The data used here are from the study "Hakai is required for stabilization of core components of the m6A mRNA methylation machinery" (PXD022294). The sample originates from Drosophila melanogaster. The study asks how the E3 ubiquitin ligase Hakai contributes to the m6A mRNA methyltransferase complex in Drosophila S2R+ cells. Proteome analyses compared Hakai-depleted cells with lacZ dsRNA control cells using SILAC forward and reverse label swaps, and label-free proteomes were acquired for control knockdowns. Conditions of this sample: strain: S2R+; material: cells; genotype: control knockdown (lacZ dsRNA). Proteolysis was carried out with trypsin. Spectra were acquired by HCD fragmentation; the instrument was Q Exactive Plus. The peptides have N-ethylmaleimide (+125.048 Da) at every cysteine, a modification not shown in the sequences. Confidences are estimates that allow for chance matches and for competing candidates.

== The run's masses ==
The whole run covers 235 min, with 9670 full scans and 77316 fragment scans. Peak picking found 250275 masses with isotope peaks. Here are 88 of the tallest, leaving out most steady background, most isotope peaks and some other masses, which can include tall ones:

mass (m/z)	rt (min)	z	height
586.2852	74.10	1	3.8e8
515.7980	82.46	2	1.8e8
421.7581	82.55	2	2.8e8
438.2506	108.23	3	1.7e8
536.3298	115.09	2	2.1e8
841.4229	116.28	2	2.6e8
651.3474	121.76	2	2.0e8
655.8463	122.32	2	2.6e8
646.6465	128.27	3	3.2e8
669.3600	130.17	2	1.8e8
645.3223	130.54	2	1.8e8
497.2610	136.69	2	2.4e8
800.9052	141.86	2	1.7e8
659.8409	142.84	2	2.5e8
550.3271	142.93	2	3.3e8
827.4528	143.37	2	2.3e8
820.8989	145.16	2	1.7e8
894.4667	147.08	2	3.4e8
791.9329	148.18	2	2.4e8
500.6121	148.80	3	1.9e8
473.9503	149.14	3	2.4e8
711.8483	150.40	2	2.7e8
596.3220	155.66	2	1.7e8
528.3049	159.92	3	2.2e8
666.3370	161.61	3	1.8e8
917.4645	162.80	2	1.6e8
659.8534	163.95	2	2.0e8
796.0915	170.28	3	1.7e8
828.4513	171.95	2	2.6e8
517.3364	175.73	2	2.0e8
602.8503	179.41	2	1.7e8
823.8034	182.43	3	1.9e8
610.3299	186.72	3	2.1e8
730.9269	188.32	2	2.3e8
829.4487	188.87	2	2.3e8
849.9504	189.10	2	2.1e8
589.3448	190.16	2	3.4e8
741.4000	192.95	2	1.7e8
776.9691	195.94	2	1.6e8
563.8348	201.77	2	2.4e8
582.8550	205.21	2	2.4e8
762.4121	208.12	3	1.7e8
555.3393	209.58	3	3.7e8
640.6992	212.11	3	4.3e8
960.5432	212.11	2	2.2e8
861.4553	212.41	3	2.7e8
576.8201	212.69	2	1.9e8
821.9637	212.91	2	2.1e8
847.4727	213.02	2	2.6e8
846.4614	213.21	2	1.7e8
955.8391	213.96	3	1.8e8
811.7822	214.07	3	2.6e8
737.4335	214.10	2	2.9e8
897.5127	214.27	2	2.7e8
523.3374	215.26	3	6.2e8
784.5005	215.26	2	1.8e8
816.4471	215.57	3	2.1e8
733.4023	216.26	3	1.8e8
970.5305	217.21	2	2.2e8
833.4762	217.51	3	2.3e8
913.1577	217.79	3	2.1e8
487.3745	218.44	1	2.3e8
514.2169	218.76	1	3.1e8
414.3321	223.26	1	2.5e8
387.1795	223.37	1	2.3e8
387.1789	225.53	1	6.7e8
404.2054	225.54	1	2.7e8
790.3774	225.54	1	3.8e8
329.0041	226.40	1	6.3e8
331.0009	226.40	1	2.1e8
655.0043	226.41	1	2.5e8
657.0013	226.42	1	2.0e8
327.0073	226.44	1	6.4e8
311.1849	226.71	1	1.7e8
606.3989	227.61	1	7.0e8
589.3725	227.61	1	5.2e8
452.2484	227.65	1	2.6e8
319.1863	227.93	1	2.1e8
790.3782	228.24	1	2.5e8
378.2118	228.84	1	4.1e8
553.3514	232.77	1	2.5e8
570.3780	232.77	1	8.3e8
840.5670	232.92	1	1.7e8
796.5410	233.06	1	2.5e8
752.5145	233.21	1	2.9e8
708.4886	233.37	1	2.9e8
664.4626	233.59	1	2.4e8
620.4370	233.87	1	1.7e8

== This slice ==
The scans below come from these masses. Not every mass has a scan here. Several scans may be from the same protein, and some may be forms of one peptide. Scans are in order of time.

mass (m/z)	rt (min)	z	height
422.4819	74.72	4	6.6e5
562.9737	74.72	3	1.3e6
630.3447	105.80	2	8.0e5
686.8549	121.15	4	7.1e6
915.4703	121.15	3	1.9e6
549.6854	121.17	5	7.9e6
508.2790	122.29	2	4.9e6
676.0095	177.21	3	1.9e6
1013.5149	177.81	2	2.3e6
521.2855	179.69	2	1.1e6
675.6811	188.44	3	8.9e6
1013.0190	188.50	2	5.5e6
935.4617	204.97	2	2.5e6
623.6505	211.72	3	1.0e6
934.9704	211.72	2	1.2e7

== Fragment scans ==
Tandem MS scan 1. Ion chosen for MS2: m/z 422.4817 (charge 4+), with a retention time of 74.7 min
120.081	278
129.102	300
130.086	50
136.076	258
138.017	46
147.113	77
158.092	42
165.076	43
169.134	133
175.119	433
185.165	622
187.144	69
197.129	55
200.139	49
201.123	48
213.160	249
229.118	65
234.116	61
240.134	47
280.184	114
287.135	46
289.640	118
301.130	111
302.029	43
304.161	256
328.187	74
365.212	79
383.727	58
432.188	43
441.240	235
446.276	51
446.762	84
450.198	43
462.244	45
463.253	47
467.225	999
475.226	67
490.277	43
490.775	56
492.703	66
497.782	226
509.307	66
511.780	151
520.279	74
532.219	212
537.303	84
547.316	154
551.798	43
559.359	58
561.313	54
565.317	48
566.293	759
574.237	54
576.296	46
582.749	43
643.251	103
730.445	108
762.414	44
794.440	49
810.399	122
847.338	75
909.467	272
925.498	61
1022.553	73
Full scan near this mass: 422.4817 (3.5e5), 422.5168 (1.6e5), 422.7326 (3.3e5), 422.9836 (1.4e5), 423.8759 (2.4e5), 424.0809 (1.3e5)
Candidate peptides:
  VLDEKPKDPVVYER	99%
Source protein: Serrate RNA effector molecule homolog (Ars2, Q9V9K7)
Assigned peaks: 467.225 = y3, 566.293 = y4, 185.165 = a2, 175.119 = y1, 136.076 = immonium Y, 304.161 = y2, 213.160 = b2, 511.780 = b9++, 169.134 = PV-CO internal, 537.303 = PKDPV internal, 328.187 = b3, 1022.553 = b9, 229.118 = LD internal, 925.498 = b8, 234.116 = y3++, 197.129 = PV internal, 561.313 = b10++, 201.123 = LD-CO internal, 463.253 = b8++, 287.135 = y2-NH3, 762.414 = y6, 450.198 = y3-NH3, 551.798 = y9++, 158.092 = y1-NH3

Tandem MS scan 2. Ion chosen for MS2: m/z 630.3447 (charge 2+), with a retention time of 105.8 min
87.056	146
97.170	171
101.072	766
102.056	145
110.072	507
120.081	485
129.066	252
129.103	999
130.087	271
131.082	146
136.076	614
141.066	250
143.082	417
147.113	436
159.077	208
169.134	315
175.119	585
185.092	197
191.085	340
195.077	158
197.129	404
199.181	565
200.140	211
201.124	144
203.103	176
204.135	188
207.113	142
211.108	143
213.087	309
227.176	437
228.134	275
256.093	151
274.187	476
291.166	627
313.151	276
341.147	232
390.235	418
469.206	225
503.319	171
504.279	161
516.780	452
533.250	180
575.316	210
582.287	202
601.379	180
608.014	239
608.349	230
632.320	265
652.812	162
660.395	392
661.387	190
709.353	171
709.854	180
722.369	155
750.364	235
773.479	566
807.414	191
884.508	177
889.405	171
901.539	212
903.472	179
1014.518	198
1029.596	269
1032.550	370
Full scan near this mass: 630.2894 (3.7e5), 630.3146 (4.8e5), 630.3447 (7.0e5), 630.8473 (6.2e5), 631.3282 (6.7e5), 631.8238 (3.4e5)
Candidate peptides:
  ELLENGTIGSVK	80%
Source protein: Serrate RNA effector molecule homolog (Ars2, Q9V9K7), if the peptide is right
Assigned peaks: 129.103 = y1-H2O, 147.113 = y1, 390.235 = y4, 130.087 = y1-NH3, 1014.518 = b10, 661.387 = y7, 503.319 = y5, 87.056 = immonium N, 102.056 = a1

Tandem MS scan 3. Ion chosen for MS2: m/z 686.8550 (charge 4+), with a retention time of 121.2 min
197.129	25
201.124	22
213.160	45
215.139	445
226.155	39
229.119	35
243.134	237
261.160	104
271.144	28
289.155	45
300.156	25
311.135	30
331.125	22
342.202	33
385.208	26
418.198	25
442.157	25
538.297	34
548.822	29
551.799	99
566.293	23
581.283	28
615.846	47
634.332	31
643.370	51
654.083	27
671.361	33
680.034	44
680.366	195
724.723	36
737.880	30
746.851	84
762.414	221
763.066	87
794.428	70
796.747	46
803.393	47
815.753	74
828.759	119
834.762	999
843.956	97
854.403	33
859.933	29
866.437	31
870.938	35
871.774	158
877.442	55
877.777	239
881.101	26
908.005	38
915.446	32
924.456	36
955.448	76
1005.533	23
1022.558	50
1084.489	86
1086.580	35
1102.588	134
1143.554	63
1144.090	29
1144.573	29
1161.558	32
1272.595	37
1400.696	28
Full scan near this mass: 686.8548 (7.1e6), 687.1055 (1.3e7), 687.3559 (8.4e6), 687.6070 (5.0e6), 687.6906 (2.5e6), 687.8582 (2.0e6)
Relative to scan 1, the neutral mass is about 1057.49 Da heavier. The peaks in common include that scan's y4, y6 and y9++.
Candidate peptides:
  LEGGTDEDLKVLDEKPKDPVVYER	99%
Source protein: Serrate RNA effector molecule homolog (Ars2, Q9V9K7)
Assigned peaks: 834.762 = y22+++, 215.139 = a2, 877.777 = y23+++, 243.134 = b2, 762.414 = y6, 680.366 = y11++, 1102.588 = y9, 551.799 = y9++, 843.956 = y14++, 763.066 = y19+++, 815.753 = y21+++, 794.428 = y13++, 877.442 = y7, 643.370 = y16+++, 615.846 = y10++, 796.747 = y20+++, 213.160 = VL internal, 226.155 = KP internal, 908.005 = y15++, 724.723 = y18+++, 1086.580 = y18++, 229.119 = DL internal, 671.361 = y11-H2O++, 737.880 = y12++, 1144.090 = y19++, 300.156 = b3, 197.129 = PV internal, 1005.533 = y8, 566.293 = y4, 331.125 = GGTD internal, 201.124 = DL-CO internal

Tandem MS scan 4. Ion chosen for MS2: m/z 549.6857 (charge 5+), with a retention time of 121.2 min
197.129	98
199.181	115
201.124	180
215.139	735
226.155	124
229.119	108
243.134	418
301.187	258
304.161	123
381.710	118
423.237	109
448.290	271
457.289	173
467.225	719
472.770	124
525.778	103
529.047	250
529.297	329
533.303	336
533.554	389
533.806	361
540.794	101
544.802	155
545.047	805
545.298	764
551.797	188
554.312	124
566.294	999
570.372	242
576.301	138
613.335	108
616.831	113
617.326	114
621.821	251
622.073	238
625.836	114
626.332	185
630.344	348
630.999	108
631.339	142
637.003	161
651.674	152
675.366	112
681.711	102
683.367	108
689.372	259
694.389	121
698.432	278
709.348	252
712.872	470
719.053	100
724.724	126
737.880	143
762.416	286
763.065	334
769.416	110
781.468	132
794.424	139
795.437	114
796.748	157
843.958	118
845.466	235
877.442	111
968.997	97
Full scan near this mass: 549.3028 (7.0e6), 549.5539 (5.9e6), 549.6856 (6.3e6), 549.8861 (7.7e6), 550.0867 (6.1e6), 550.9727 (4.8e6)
Same neutral mass as scan 3, at another charge and at about the same time. Recurring here: that scan's y7, y9++, y12++, y13++, y14++, y18+++, y19+++ and y20+++.
Candidate peptides:
  LEGGTDEDLKVLDEKPKDPVVYER	99%
Source protein: Serrate RNA effector molecule homolog (Ars2, Q9V9K7)
Assigned peaks: 566.294 = y4, 215.139 = a2, 467.225 = y3, 243.134 = b2, 763.065 = y19+++, 762.416 = y6, 551.797 = y9++, 796.748 = y20+++, 737.880 = y12++, 794.424 = y13++, 724.724 = y18+++, 304.161 = y2, 381.710 = y6++, 843.958 = y14++, 877.442 = y7, 681.711 = y17+++
Probably mixed in: KLDFTTTKDTVVM[+15.9949]QLRPGK, 4+, precursor 549.30. Ions: 301.187 = y3, 457.289 = y4, 570.372 = y5, 698.432 = y6, 845.466 = y7

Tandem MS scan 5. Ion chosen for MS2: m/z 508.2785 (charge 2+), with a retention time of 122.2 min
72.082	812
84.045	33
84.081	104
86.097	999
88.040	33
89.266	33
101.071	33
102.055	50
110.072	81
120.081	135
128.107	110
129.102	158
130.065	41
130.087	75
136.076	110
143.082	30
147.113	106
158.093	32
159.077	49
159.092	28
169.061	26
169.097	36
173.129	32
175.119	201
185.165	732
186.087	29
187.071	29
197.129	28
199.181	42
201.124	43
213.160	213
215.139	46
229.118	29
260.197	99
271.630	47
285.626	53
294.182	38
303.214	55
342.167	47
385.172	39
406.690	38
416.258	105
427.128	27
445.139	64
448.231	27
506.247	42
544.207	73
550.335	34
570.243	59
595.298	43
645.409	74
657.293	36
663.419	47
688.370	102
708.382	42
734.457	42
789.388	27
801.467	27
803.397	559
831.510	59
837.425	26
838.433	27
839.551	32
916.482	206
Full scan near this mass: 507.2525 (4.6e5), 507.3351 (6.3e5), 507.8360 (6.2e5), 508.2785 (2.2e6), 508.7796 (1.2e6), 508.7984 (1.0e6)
Candidate peptides:
  VLDTCVIK	99%
Source protein: Serrate RNA effector molecule homolog (Ars2, Q9V9K7)
Assigned peaks: 86.097 = immonium L/I, 72.082 = immonium V, 185.165 = a2, 803.397 = y6, 213.160 = b2, 916.482 = y7, 129.102 = y1-H2O, 147.113 = y1, 84.081 = immonium K-NH3, 688.370 = y5, 260.197 = y2, 130.087 = y1-NH3, 544.207 = DTCV internal, 445.139 = DTC internal, 201.124 = LD-CO internal, 657.293 = b5, 88.040 = immonium D, 229.118 = LD internal, 427.128 = DTC-H2O internal
Probably mixed in: M[+15.9949]REHLELFWSR, 3+, precursor 507.25. Ions: 175.119 = y1, 448.231 = y3, 570.243 = b4, 595.298 = y4, 708.382 = y5, 837.425 = y6

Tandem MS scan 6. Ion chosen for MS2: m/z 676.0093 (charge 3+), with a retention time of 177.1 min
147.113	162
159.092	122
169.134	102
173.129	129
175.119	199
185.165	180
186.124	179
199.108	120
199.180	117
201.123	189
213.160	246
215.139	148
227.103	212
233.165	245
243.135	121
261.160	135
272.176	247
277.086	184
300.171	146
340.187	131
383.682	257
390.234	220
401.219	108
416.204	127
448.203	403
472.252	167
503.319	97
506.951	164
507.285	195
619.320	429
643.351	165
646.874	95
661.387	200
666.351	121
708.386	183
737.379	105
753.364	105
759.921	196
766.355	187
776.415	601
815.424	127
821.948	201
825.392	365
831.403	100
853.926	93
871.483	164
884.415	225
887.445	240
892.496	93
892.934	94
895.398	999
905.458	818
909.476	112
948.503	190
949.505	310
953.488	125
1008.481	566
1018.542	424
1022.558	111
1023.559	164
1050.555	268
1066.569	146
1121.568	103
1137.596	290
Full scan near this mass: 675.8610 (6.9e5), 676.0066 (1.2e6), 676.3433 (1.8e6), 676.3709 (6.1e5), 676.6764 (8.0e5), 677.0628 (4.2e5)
Candidate peptides:
  RTDVFM[+15.9949]ELLEN[+0.9840]GTIGSVK	99%
Source protein: Serrate RNA effector molecule homolog (Ars2, Q9V9K7)
Assigned peaks: 895.398 = b7, 905.458 = y9, 776.415 = y8, 1008.481 = b8, 619.320 = b5, 1018.542 = y10, 448.203 = b7++, 383.682 = b6++, 887.445 = y9-H2O, 390.234 = y4, 661.387 = y7, 766.355 = b6, 277.086 = M[+15.9949]E internal, 472.252 = b4, 147.113 = y1, 215.139 = TI internal, 243.135 = EL internal, 1121.568 = b9, 831.403 = b7-CH4SO, 503.319 = y5

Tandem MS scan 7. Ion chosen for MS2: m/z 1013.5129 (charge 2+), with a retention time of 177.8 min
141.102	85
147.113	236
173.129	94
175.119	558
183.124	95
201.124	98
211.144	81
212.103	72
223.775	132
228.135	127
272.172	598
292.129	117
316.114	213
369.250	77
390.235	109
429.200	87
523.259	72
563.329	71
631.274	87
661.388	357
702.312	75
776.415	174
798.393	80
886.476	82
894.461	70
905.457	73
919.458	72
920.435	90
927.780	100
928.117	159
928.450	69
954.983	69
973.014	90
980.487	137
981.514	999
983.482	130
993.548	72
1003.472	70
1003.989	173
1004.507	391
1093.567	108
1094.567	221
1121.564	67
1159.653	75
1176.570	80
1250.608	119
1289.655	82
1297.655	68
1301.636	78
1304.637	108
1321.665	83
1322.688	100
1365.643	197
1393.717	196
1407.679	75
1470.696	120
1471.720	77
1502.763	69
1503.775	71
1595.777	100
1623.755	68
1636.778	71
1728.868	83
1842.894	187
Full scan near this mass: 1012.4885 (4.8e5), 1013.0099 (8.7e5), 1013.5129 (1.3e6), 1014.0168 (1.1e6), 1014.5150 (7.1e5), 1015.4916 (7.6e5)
Same neutral mass as scan 6, in a different charge state. Recurring here: that scan's b9, y1, y4, y7, y8 and y9.
Candidate peptides:
  RTDVFM[+15.9949]ELLEN[+0.9840]GTIGSVK	80%
Source protein: Serrate RNA effector molecule homolog (Ars2, Q9V9K7), if the peptide is right
Assigned peaks: 981.514 = precursor-CH4SO++, 1004.507 = precursor-H2O++, 661.388 = y7, 147.113 = y1, 1365.643 = b11, 776.415 = y8, 1250.608 = b10, 390.235 = y4, 1093.567 = a9, 1301.636 = b11-CH4SO, 905.457 = y9, 1636.778 = b14, 1121.564 = b9

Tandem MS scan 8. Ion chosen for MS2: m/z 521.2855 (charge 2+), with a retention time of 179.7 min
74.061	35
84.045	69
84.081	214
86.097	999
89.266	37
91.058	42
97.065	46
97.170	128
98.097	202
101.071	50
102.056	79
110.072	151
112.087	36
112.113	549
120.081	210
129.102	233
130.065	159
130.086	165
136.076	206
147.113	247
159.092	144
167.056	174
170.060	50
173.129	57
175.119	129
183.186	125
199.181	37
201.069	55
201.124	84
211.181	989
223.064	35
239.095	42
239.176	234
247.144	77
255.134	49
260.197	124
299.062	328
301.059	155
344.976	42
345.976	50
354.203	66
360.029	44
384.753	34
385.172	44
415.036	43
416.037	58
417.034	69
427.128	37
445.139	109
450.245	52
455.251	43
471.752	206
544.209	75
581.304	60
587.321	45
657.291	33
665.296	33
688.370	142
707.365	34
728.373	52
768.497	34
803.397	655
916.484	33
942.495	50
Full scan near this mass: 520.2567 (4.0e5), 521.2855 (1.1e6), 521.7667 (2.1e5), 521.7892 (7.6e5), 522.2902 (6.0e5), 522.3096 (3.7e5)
Compared with scan 5, this peptide measures about 26.01 Da heavier. Shared peaks include that scan's y1, y2, y5, y6 and y7. Shifted by that mass: scan 5's b2 to 239.176.
Candidate peptides:
  [+26.0157]-VLDTCVIK	80%
Source protein: Serrate RNA effector molecule homolog (Ars2, Q9V9K7), if the peptide is right
Assigned peaks: 86.097 = immonium L/I, 211.181 = a2, 803.397 = y6, 147.113 = y1, 239.176 = b2, 129.102 = y1-H2O, 84.081 = immonium K-NH3, 98.097 = a1, 130.086 = y1-NH3, 688.370 = y5, 260.197 = y2, 445.139 = DTC internal, 544.209 = DTCV internal, 354.203 = b3, 587.321 = y4, 455.251 = b4, 427.128 = DTC-H2O internal, 74.061 = immonium T, 665.296 = b5-H2O, 916.484 = y7

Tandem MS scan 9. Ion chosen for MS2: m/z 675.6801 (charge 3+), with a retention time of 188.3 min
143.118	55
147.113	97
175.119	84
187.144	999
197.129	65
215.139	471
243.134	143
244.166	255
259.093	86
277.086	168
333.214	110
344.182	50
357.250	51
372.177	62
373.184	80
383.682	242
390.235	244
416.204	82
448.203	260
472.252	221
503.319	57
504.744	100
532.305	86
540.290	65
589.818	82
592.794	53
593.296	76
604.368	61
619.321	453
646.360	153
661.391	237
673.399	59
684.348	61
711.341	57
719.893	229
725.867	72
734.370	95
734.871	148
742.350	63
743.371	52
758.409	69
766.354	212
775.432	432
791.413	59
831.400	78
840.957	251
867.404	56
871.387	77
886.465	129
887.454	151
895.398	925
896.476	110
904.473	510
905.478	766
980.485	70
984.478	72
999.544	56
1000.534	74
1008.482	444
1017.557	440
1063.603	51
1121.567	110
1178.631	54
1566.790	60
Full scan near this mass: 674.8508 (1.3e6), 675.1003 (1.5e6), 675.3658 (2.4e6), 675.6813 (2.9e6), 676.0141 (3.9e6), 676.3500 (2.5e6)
Compared with scan 6, the neutral mass is about 0.99 Da lighter. Recurring here: that scan's b7, b7++, b8, b9, y1, y4, y5 and y7. Moved by the same mass: scan 6's y8 to 775.432, y9 to 904.473, y10 to 1017.557.
Candidate peptides:
  RTDVFM[+15.9949]ELLENGTIGSVK	99%
Source protein: Serrate RNA effector molecule homolog (Ars2, Q9V9K7)
Assigned peaks: 895.398 = b7, 904.473 = y9, 619.321 = b5, 1008.482 = b8, 1017.557 = y10, 775.432 = y8, 448.203 = b7++, 390.235 = y4, 383.682 = b6++, 661.391 = y7, 472.252 = b4, 766.354 = b6, 277.086 = M[+15.9949]E internal, 887.454 = y9-NH3, 243.134 = EL internal, 886.465 = y9-H2O, 333.214 = y3, 1121.567 = b9, 504.744 = b8++, 147.113 = y1, 373.184 = b3, 831.400 = b7-CH4SO, 1000.534 = y10-NH3, 980.485 = a8, 758.409 = y8-NH3, 604.368 = y6, 503.319 = y5, 711.341 = b12++, 867.404 = a7, 999.544 = y10-H2O
Probably mixed in: TLEELFLDANHIRDLPK, 3+, precursor 675.37. Ions: 215.139 = b2, 244.166 = y2, 344.182 = b3, 357.250 = y3, 1063.603 = y9, 1178.631 = y10

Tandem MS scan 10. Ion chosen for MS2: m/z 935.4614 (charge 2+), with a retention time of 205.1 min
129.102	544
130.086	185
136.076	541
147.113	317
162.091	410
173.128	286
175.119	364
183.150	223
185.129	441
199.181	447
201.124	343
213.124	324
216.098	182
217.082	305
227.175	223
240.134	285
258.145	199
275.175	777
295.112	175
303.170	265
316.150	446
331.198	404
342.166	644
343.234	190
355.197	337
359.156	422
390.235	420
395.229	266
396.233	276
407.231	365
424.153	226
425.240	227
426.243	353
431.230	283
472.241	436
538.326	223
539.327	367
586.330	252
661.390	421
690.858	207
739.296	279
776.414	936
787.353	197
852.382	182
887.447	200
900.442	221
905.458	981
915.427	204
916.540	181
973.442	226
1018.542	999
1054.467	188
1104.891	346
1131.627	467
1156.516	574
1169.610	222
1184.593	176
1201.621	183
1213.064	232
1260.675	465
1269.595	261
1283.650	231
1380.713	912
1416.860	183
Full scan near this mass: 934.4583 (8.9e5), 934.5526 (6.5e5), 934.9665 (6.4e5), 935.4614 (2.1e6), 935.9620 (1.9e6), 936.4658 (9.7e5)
Relative to scan 6, this peptide measures about 156.10 Da lighter. Recurring here: scan 6's y1, y4, y7, y8, y9 and y10. Moved by the same mass: scan 6's b4 to 316.150 (b3 here), b7 to 739.296 (b6 here), b8 to 852.382 (b7 here).
Candidate peptides:
  TDVFM[+15.9949]ELLEN[+0.9840]GTIGSVK	99%
Source protein: Serrate RNA effector molecule homolog (Ars2, Q9V9K7)
Assigned peaks: 1018.542 = y10, 905.458 = y9, 776.414 = y8, 129.102 = y1-H2O, 1131.627 = y11, 1260.675 = y12, 316.150 = b3, 661.390 = y7, 390.235 = y4, 147.113 = y1, 217.082 = b2, 240.134 = IGS-H2O internal, 739.296 = b6, 424.153 = FM[+15.9949]E internal, 887.447 = y9-H2O, 258.145 = IGS internal, 130.086 = y1-NH3, 852.382 = b7

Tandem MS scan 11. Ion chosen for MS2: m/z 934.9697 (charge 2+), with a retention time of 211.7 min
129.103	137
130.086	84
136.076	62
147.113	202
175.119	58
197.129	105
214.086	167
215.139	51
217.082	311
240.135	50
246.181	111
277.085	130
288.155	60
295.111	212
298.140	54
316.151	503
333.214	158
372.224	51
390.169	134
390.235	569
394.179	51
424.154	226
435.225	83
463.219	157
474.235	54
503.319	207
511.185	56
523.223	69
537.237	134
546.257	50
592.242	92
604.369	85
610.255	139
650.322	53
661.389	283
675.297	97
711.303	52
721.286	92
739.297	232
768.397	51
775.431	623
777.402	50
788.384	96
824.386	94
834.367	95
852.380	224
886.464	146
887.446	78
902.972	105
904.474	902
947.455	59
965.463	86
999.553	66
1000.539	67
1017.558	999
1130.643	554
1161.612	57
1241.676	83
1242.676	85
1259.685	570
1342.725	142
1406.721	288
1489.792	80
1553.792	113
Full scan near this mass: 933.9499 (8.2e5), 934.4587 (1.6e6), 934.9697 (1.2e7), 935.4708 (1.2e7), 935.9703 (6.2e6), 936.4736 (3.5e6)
Relative to scan 10, the neutral mass is about 0.98 Da lighter. Recurring here: that scan's b2, b3, b6, b7, y1, y4 and y7. Moved by the same mass: that scan's y8 to 775.431, y9 to 904.474, y10 to 1017.558, y11 to 1130.643, y12 to 1259.685.
Candidate peptides:
  TDVFM[+15.9949]ELLENGTIGSVK	99%
Source protein: Serrate RNA effector molecule homolog (Ars2, Q9V9K7)
Assigned peaks: 1017.558 = y10, 904.474 = y9, 775.431 = y8, 1259.685 = y12, 390.235 = y4, 1130.643 = y11, 316.151 = b3, 217.082 = b2, 1406.721 = y13, 661.389 = y7, 739.297 = b6, 424.154 = FM[+15.9949]E internal, 852.380 = b7, 295.111 = FM[+15.9949] internal, 503.319 = y5, 147.113 = y1, 333.214 = y3, 463.219 = b4, 886.464 = y9-H2O, 1342.725 = y13-CH4SO, 610.255 = b5, 129.103 = y1-H2O, 390.169 = M[+15.9949]EL internal, 537.237 = FM[+15.9949]EL internal, 277.085 = M[+15.9949]E internal, 1553.792 = y14, 246.181 = y2, 197.129 = TI-H2O internal, 902.972 = precursor-CH4SO++, 675.297 = b6-CH4SO, 788.384 = b7-CH4SO, 834.367 = b7-H2O, 824.386 = a7, 592.242 = b5-H2O, 721.286 = b6-H2O, 965.463 = b8, 1242.676 = y12-H2O 13C, 604.369 = y6, 130.086 = y1-NH3, 1241.676 = y12-H2O, 435.225 = a4, 1489.792 = y14-CH4SO, 887.446 = y9-NH3, 523.223 = VFM[+15.9949]E internal, 1000.539 = y10-NH3, 999.553 = y10-H2O, 288.155 = a3, 947.455 = b8-H2O, 298.140 = b3-H2O, 711.303 = a6, 372.224 = y4-H2O, 394.179 = VFM[+15.9949] internal, 768.397 = y14-H2O++, 215.139 = TI internal, 777.402 = y14++, 546.257 = b5-CH4SO

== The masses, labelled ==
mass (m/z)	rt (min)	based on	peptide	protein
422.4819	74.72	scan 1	VLDEKPKDPVVYER	Ars2
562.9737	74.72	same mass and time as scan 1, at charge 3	VLDEKPKDPVVYER	Ars2
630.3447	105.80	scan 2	ELLENGTIGSVK (uncertain)	Ars2, if the peptide is right
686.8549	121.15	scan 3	LEGGTDEDLKVLDEKPKDPVVYER	Ars2
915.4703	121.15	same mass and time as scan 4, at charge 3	LEGGTDEDLKVLDEKPKDPVVYER	Ars2
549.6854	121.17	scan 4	LEGGTDEDLKVLDEKPKDPVVYER	Ars2
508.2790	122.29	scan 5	VLDTCVIK	Ars2
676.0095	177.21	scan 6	RTDVFM[+15.9949]ELLEN[+0.9840]GTIGSVK	Ars2
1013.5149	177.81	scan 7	RTDVFM[+15.9949]ELLEN[+0.9840]GTIGSVK (uncertain)	Ars2, if the peptide is right
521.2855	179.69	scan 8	[+26.0157]-VLDTCVIK (uncertain)	Ars2, if the peptide is right
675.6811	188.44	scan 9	RTDVFM[+15.9949]ELLENGTIGSVK	Ars2
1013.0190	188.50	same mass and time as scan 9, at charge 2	RTDVFM[+15.9949]ELLENGTIGSVK	Ars2
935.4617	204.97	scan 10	TDVFM[+15.9949]ELLEN[+0.9840]GTIGSVK	Ars2
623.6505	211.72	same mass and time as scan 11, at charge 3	TDVFM[+15.9949]ELLENGTIGSVK	Ars2
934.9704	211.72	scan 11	TDVFM[+15.9949]ELLENGTIGSVK	Ars2

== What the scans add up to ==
- Scans 1, 3, 4, 5, 6, 9, 10 and 11: 5 peptides of Serrate RNA effector molecule homolog (Ars2, Q9V9K7). These scans cover residues 226-243 and 255-286 of its 943 residues. Scans 2, 7 and 8 may belong here too.